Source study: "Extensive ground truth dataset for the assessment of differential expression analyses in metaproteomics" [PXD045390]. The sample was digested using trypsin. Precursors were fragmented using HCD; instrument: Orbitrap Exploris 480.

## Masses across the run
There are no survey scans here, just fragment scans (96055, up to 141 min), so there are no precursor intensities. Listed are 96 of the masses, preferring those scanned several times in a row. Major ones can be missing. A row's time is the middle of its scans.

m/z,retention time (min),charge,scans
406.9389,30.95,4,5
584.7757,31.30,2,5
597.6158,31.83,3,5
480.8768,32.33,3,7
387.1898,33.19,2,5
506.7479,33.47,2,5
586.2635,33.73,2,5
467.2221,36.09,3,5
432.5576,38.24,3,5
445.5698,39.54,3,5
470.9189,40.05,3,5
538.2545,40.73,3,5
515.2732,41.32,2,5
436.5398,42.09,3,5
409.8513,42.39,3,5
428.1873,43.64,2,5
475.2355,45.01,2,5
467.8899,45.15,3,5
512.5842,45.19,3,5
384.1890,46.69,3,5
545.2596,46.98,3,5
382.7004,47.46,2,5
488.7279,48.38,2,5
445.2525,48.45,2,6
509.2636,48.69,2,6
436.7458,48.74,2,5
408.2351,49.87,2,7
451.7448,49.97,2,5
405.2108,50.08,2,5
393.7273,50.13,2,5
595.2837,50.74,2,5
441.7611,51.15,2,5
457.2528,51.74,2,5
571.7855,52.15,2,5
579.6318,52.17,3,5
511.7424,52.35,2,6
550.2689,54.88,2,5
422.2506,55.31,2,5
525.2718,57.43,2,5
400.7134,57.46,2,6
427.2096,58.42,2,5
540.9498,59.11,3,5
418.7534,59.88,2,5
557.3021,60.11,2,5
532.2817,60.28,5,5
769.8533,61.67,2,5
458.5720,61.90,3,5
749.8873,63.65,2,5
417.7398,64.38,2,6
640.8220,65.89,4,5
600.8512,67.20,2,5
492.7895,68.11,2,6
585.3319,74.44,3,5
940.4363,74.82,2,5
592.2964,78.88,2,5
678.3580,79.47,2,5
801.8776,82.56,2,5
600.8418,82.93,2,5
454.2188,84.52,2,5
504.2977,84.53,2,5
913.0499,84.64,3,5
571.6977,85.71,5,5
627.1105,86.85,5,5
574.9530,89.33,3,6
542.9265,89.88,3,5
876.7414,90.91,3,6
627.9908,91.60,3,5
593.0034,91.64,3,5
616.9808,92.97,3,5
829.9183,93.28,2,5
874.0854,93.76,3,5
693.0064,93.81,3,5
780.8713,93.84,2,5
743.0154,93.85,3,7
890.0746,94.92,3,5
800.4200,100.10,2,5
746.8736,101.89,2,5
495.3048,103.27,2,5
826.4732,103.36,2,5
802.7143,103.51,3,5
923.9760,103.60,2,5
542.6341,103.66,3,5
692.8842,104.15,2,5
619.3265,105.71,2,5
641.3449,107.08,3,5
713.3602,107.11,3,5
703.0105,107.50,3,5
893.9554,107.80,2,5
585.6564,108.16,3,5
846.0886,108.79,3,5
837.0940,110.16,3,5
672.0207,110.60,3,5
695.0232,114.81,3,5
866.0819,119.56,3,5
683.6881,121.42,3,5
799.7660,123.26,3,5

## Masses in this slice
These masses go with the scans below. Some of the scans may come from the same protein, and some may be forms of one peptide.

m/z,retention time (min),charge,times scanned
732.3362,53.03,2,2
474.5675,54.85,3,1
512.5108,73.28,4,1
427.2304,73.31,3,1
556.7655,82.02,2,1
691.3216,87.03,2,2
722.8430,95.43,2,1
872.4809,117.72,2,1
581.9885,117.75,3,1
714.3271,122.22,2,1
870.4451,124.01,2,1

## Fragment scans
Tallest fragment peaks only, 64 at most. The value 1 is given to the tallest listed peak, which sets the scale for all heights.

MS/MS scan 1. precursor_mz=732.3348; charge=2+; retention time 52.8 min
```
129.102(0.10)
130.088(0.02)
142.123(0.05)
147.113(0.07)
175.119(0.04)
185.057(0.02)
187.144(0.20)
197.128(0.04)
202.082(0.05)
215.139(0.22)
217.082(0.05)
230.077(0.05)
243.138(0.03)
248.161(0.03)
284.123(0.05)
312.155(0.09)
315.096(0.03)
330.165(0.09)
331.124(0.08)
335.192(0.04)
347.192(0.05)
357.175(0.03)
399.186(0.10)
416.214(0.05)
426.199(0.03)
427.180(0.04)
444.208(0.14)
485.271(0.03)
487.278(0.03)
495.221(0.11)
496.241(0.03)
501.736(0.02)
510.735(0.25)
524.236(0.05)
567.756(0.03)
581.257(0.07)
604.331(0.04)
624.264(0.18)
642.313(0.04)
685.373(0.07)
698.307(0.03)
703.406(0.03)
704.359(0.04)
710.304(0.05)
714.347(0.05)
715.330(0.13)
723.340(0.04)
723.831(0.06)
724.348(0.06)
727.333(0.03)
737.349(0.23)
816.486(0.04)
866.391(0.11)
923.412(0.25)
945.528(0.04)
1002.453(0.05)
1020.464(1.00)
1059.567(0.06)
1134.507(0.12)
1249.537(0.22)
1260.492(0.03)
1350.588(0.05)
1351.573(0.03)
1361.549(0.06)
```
Leading candidate: LTDNPGEIEC[Carbamidomethyl]STK - 99%
Protein: Alkylphosphonate uptake related protein (RL2487, Q1MGE8, Rhizobium johnstonii)
Marked peaks:
ion	m/z
y1-H2O	129.102
y1-NH3	130.088
y1	147.113
a2	187.144
b2-H2O	197.128
int DN-CO	202.082
b2	215.139
int TD	217.082
int DN	230.077
y2	248.161
int PGE	284.123
b3-H2O	312.155
b3	330.165
int TDN	331.124
y3	335.192
a4	416.214
b4-H2O	426.199
b4-NH3	427.180
b4	444.208
y4	495.221
y9-H2O^2	501.736
y9^2	510.735
b5-NH3	524.236
y10^2	567.756
b6-NH3	581.257
y5	624.264
b7-NH3	710.304
y6	737.349
y7	866.391
y8	923.412
y9-H2O	1002.453
y9	1020.464
y10	1134.507
y11	1249.537
y12	1350.588

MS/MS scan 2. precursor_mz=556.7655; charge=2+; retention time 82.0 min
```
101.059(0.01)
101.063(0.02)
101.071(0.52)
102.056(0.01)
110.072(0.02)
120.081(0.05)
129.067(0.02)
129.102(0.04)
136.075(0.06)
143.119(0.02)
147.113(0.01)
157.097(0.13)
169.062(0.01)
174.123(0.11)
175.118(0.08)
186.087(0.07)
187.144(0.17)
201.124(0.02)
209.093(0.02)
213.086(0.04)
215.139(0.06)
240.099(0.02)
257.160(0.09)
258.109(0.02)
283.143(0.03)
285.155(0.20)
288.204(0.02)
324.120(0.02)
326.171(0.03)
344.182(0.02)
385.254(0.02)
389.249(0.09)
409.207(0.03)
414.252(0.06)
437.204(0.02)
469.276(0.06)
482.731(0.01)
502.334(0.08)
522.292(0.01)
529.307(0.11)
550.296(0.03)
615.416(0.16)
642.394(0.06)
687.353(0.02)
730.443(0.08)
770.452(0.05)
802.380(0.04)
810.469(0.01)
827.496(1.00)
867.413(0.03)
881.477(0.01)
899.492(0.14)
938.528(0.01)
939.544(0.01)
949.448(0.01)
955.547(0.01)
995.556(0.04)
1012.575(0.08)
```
Leading candidate: none found
Several fragments fit a peptide of similar m/z: VGQPDLLTIR/2 at m/z 556.33, with b2 157.097, y1 175.118, b3 285.155, y2 288.204, y3 389.249, y4 502.334, y5 615.416, y6 730.443, y7 827.496, y9 1012.575

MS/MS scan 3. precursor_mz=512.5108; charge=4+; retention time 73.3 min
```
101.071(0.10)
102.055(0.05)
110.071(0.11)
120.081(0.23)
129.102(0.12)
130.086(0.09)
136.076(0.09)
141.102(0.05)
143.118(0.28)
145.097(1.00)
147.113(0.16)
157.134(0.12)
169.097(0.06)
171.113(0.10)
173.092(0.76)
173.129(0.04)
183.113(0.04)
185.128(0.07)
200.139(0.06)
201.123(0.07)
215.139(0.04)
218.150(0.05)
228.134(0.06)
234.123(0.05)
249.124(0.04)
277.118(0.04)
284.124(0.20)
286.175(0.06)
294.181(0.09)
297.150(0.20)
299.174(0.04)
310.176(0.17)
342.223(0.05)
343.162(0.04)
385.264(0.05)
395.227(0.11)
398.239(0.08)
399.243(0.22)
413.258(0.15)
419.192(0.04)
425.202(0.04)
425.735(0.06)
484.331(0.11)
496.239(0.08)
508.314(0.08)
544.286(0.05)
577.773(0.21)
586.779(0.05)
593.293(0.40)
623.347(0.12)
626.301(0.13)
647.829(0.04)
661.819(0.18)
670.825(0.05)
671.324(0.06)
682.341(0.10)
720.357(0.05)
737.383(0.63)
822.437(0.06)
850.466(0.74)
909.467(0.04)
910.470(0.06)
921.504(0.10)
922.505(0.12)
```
Leading candidate: GLGVYVDPRGGLDGFYYAK - 75%
Protein: Ribosomal RNA small subunit methyltransferase B (rsmB, Q5SK01, Thermus thermophilus), if the peptide is right
Marked peaks:
ion	m/z
immonium F	120.081
y1-H2O	129.102
y1-NH3	130.086
immonium Y	136.076
a2	143.118
y1	147.113
b2	171.113
a3	200.139
y2-NH3	201.123
y2	218.150
b3	228.134
y4	544.286
Probable second peptide in the scan: TAINDLTFK/2 at m/z 511.78, with b2 173.092, b3 286.175, y2 294.181, y3 395.227, y4 508.314, y6 737.383, y7 850.466, y8 921.504

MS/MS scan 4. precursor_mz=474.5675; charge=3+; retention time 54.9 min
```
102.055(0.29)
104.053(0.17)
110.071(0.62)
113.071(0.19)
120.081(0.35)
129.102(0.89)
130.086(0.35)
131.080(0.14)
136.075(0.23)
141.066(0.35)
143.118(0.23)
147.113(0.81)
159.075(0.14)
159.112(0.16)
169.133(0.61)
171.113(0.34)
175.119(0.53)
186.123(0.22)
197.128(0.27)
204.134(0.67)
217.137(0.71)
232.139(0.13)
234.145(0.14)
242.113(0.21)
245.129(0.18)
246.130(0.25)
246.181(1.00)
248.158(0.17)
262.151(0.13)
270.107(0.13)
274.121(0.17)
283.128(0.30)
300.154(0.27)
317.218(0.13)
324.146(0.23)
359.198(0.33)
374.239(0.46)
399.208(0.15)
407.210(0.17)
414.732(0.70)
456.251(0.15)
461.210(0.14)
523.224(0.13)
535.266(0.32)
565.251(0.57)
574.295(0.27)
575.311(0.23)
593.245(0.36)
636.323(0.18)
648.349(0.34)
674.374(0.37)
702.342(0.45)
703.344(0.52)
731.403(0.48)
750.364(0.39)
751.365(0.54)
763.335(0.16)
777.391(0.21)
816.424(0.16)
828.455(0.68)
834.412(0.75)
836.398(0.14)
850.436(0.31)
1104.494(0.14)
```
Leading candidate: no confident match
Several fragments fit a peptide of similar m/z: LGELQTMR/2 at m/z 474.25, with b2 171.113, y1 175.119, b3 300.154, y3 407.210, y4 535.266, y5 648.349, y6 777.391, y7 834.412

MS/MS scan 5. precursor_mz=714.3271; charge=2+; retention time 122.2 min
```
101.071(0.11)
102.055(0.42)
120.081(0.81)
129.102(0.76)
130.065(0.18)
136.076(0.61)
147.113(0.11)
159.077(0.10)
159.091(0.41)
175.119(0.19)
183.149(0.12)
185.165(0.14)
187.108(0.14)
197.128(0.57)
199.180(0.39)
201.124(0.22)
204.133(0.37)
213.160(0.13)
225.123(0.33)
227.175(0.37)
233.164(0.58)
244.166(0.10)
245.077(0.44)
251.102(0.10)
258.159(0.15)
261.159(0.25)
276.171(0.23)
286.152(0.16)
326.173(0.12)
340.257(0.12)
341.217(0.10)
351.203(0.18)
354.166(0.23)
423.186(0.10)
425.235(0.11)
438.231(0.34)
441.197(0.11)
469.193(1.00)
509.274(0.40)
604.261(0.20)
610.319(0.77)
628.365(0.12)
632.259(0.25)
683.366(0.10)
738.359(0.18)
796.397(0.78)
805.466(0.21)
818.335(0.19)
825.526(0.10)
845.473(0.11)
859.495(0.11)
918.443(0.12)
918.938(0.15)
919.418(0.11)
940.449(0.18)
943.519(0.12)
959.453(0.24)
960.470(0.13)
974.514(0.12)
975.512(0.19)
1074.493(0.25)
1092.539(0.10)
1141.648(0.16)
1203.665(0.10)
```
Leading candidate: [Gln->pyro-Glu]-QIEDYWTASFKG - 99%
Protein: Phosphate-binding protein PstS (RL1682, Q1MIN3, Rhizobium johnstonii)
Marked peaks:
ion	m/z
immonium Q	101.071
immonium E	102.055
immonium F	120.081
immonium Y	136.076
int AS	159.077
immonium W	159.091
y2-NH3	187.108
a2	197.128
y2	204.133
b2	225.123
int ED	245.077
int FK	276.171
a3	326.173
y3	351.203
b3	354.166
y4	438.231
a4	441.197
b4	469.193
y5	509.274
a5	604.261
y6	610.319
b5	632.259
y7	796.397
b6	818.335
y8	959.453
y9	1074.493

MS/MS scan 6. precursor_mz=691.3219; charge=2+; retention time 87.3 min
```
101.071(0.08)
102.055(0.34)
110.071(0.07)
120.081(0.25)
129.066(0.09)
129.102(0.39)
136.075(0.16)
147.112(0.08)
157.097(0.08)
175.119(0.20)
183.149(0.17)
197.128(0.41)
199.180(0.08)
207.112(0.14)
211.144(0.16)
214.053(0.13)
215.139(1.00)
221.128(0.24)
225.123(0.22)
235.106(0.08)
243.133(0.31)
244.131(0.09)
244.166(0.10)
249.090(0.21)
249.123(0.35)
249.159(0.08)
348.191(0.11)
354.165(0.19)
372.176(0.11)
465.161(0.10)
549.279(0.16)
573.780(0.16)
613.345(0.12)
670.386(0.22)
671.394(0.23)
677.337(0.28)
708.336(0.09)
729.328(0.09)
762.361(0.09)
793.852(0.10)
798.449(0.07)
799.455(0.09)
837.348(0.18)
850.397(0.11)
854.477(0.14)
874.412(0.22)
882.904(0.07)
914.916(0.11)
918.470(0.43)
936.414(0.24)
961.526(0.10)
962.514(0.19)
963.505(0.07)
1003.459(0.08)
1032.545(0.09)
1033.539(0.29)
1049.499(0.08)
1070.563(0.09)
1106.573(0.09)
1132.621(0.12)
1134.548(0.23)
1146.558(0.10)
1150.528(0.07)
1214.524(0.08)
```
Leading candidate: LFSAGGSGAGGGSGSGR - 25%; YVTSPEAQEMAR - 5%
Different peptides fit this precursor.
Protein: Pherophorin domain-containing protein (CHLRE_02g116100v5, A0A2K3E3B2, Chlamydomonas reinhardtii), if the peptide is right
Marked peaks under the best match:
ion	m/z
immonium F	120.081
y1	175.119
b3	348.191
b8	677.337
y10	762.361
b15	1150.528

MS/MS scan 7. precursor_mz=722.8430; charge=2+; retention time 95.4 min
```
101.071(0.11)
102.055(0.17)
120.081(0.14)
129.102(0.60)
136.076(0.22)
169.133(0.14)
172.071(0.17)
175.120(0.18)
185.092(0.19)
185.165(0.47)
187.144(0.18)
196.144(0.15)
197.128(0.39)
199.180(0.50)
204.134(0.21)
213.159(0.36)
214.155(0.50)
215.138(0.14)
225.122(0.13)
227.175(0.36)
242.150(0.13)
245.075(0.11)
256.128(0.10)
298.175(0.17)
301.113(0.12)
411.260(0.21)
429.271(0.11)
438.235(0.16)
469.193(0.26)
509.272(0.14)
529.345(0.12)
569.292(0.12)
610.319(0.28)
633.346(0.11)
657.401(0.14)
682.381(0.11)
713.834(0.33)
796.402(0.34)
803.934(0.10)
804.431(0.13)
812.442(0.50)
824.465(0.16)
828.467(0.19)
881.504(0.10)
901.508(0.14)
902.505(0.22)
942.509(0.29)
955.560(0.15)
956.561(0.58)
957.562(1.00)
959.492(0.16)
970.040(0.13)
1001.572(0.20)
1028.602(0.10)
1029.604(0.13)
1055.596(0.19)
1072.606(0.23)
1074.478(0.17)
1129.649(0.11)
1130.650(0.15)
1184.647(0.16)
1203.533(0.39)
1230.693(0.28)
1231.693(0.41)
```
Relative to scan 5, this peptide measures about 17.03 Da heavier. The peaks in common include scan 5's y2, y4, y5, y6 and y7. Shifted by that mass: that scan's b2 to 242.150.
Leading candidate: QIEDYWTASFKG - 99%
Protein: Phosphate-binding protein PstS (RL1682, Q1MIN3, Rhizobium johnstonii)
Marked peaks:
ion	m/z
a1	101.071
immonium E	102.055
immonium F	120.081
immonium Y	136.076
y2	204.134
a2	214.155
b2-NH3	225.122
b2	242.150
y4	438.235
b4-NH3	469.193
y5	509.272
y6	610.319
precursor-H2O^2	713.834
y7	796.402
y10	1203.533
Probable second peptide in the scan: ILTTLPVDKEINGNGAGIAIR/3 at m/z 722.41, with y1 175.120, b2 227.175, b4 429.271, y5 529.345, y7 657.401, y9 828.467, y10 942.509, y11 1055.596

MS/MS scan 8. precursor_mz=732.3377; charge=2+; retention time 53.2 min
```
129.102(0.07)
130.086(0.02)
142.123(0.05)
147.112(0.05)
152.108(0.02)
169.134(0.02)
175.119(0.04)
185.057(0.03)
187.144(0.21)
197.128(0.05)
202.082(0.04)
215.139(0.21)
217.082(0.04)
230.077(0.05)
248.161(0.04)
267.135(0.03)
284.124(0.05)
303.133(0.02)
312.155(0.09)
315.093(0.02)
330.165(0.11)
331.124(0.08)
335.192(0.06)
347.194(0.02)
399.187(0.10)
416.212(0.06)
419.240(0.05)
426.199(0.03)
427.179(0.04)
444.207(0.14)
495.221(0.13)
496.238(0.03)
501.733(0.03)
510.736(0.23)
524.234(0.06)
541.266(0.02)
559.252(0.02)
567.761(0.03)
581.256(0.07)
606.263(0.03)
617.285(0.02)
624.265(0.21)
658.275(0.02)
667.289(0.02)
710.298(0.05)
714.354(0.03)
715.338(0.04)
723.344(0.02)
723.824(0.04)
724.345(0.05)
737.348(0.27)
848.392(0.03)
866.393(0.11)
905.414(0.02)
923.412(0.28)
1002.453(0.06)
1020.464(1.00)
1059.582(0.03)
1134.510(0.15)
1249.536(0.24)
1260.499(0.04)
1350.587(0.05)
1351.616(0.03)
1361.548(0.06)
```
The same precursor as scan 1 and at about the same time. The peaks in common include scan 1's y7, y8, y9, y9^2, y10, y10^2, y11 and y12.
Leading candidate: LTDNPGEIEC[Carbamidomethyl]STK - 99%
Protein: Alkylphosphonate uptake related protein (RL2487, Q1MGE8, Rhizobium johnstonii)
Marked peaks:
ion	m/z
y1-H2O	129.102
y1-NH3	130.086
y1	147.112
a2	187.144
b2-H2O	197.128
int DN-CO	202.082
b2	215.139
int TD	217.082
int DN	230.077
y2	248.161
int PGE	284.124
b3-H2O	312.155
b3	330.165
int TDN	331.124
y3	335.192
a4	416.212
b4-H2O	426.199
b4-NH3	427.179
b4	444.207
y4	495.221
y9-H2O^2	501.733
y9^2	510.736
b5-NH3	524.234
b5	541.266
y10^2	567.761
b6-NH3	581.256
y5	624.265
b7-NH3	710.298
precursor-NH3^2	723.824
y6	737.348
y7	866.393
y8	923.412
y9-H2O	1002.453
y9	1020.464
y10	1134.510
y11	1249.536
y12	1350.587

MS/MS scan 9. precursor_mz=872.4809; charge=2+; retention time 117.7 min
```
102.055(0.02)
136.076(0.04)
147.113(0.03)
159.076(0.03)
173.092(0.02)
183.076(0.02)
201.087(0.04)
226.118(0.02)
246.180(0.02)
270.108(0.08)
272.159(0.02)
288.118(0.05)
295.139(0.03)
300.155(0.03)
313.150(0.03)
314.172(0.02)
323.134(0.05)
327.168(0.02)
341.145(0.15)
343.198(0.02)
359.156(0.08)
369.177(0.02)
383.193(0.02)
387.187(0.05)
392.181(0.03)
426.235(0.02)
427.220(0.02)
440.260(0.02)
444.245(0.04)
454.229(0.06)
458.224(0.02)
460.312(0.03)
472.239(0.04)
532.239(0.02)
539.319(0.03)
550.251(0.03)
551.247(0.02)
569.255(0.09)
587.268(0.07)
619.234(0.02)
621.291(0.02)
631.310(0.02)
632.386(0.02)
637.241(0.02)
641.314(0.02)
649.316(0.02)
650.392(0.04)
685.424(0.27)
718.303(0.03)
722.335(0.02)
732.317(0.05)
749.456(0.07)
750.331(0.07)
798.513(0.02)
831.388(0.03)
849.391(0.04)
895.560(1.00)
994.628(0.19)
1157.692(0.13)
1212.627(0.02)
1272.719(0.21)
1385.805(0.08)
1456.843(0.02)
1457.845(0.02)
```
Leading candidate: EASALDYVPLPQTLVK - 99%
Protein: Phosphate-binding protein PstS (RL1682, Q1MIN3, Rhizobium johnstonii)
Marked peaks:
ion	m/z
a1	102.055
immonium Y	136.076
y1	147.113
int AS	159.076
a2	173.092
b2-H2O	183.076
b2	201.087
int PQ	226.118
y2	246.180
b3-H2O	270.108
int SAL	272.159
b3	288.118
int ALD	300.155
int PQT	327.168
b4-H2O	341.145
int QTL	343.198
b4	359.156
int SALD	387.187
int LDY	392.181
a5	444.245
b5-H2O	454.229
y4	460.312
b5	472.239
int PQTLV	539.319
b6-H2O	569.255
b6	587.268
y6	685.424
a7	722.335
b7-H2O	732.317
b7	750.331
y7	798.513
b8-H2O	831.388
b8	849.391
y8	895.560
y9	994.628
y10	1157.692
y11	1272.719
y12	1385.805
y13	1456.843
y13 iso1	1457.845

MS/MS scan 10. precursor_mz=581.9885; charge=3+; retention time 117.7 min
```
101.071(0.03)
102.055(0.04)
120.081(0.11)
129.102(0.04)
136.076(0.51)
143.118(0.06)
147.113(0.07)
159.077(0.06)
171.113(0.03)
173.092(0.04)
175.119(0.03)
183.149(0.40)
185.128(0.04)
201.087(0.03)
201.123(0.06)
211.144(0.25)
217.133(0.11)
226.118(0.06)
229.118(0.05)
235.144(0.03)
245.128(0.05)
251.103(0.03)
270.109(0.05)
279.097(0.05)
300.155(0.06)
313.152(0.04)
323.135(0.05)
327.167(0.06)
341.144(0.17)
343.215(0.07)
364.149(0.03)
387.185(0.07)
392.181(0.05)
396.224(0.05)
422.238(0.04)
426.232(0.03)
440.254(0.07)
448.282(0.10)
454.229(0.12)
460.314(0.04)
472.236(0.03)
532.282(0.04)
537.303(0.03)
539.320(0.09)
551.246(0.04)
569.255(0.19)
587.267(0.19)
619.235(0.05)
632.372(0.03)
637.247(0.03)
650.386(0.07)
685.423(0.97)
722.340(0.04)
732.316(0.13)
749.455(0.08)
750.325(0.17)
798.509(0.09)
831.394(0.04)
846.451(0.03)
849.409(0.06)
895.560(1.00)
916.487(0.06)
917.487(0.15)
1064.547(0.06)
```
The same neutral mass as scan 9, in a different charge state and at about the same time. The peaks in common include that scan's b6, b7, b8, y1, y4, y6, y7 and y8.
Leading candidate: EASALDYVPLPQTLVK - 99%
Protein: Phosphate-binding protein PstS (RL1682, Q1MIN3, Rhizobium johnstonii)
Marked peaks:
ion	m/z
immonium Q	101.071
a1	102.055
y1-H2O	129.102
immonium Y	136.076
y1	147.113
int AS	159.077
a2	173.092
int PL-CO	183.149
int AL	185.128
b2	201.087
int LD-CO	201.123
int PL	211.144
int PQ	226.118
int LD	229.118
int DY-CO	251.103
b3-H2O	270.109
int DY	279.097
int ALD	300.155
int PQT	327.167
b4-H2O	341.144
y6^2	343.215
int SALD	387.185
int LDY	392.181
y8^2	448.282
b5-H2O	454.229
y4	460.314
b5	472.236
int PLPQT	537.303
int PQTLV	539.320
b6-H2O	569.255
b6	587.267
int PLPQTL	650.386
y6	685.423
a7	722.340
b7-H2O	732.316
b7	750.325
y7	798.509
b8-H2O	831.394
b8	849.409
y8	895.560

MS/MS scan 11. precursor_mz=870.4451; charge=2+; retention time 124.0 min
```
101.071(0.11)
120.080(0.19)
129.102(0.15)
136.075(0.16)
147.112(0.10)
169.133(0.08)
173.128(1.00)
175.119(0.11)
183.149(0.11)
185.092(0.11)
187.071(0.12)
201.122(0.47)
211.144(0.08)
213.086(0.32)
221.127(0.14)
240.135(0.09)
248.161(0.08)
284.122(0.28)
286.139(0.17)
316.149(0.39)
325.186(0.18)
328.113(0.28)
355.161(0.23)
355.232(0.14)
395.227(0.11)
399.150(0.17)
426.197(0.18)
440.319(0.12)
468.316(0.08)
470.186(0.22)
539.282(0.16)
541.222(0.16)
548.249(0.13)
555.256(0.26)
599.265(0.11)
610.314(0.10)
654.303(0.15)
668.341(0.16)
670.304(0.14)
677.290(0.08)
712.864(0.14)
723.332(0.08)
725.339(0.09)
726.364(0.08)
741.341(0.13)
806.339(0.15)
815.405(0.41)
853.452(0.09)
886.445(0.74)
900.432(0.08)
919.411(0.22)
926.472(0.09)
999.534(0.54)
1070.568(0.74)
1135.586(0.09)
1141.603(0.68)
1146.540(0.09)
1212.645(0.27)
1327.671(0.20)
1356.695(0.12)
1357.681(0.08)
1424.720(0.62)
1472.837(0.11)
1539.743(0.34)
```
Leading candidate: TVDPDAAALAFLC[Carbamidomethyl]FTK - 90%
Protein: TetR family transcriptional regulator (RL3218, Q1MEC1, Rhizobium johnstonii)
Marked peaks:
ion	m/z
immonium F	120.080
y1-H2O	129.102
y1	147.112
a2	173.128
int DP-CO	185.092
int DA	187.071
b2	201.122
int DP	213.086
y2	248.161
int PDA	284.122
b3	316.149
int DPD	328.113
int PDAA	355.161
y3	395.227
int DPDA	399.150
int PDAAA	426.197
int PDAAAL	539.282
y4	555.256
b6	599.265
y5	668.341
b7	670.304
y13^2	712.864
b8-H2O	723.332
b8	741.341
y6	815.405
y7	886.445
y8	999.534
y9	1070.568
y10	1141.603
y11	1212.645
y12	1327.671
y13	1424.720
y14	1539.743

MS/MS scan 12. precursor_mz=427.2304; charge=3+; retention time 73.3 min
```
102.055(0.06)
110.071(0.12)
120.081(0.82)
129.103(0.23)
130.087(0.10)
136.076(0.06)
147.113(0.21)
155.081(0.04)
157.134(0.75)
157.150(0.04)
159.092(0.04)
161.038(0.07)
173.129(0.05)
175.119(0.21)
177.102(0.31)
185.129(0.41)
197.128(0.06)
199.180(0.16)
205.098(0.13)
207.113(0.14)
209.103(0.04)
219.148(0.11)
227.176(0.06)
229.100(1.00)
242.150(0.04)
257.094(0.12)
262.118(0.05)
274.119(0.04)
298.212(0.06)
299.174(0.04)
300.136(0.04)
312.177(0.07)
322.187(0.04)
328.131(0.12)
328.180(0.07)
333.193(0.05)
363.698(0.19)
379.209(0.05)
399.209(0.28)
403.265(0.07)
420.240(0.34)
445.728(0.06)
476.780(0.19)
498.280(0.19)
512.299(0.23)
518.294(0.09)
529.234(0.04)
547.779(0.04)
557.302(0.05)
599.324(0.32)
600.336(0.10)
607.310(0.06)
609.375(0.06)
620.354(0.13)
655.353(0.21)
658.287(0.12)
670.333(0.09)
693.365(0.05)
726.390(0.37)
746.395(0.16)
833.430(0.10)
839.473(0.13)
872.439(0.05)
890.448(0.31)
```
Leading candidate: no peptide assigned
Several fragments fit a peptide of similar m/z: LAGFGSFTVSHR/3 at m/z 426.89, with y1 175.119, b2 185.129, b3 242.150, y2 312.177, y3 399.209, y4 498.280, y5 599.324, y6 746.395, y7 833.430, y8 890.448

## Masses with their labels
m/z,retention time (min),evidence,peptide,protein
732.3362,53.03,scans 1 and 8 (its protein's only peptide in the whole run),LTDNPGEIEC[Carbamidomethyl]STK,Alkylphosphonate uptake related protein (Q1MGE8) (rests on one peptide)
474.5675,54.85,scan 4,unknown,-
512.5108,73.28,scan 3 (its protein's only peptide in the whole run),GLGVYVDPRGGLDGFYYAK (uncertain),"rsmB, if the peptide is right (rests on one peptide)"
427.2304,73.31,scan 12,unknown,-
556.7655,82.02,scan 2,unknown,-
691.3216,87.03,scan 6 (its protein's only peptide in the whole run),LFSAGGSGAGGGSGSGR (only a guess),"Pherophorin domain-containing protein (A0A2K3E3B2), if the peptide is right (rests on one peptide)"
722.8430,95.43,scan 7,QIEDYWTASFKG,Phosphate-binding protein PstS (Q1MIN3)
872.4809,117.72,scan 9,EASALDYVPLPQTLVK,Phosphate-binding protein PstS (Q1MIN3)
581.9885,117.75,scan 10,EASALDYVPLPQTLVK,Phosphate-binding protein PstS (Q1MIN3)
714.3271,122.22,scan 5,[Gln->pyro-Glu]-QIEDYWTASFKG,Phosphate-binding protein PstS (Q1MIN3)
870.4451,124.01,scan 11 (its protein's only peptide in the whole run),TVDPDAAALAFLC[Carbamidomethyl]FTK,TetR family transcriptional regulator (Q1MEC1) (rests on one peptide)

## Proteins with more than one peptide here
- Scans 5, 7, 9 and 10: 2 peptides of Phosphate-binding protein PstS (RL1682, Q1MIN3, Rhizobium johnstonii). These scans cover residues 343-370 of its 370 residues.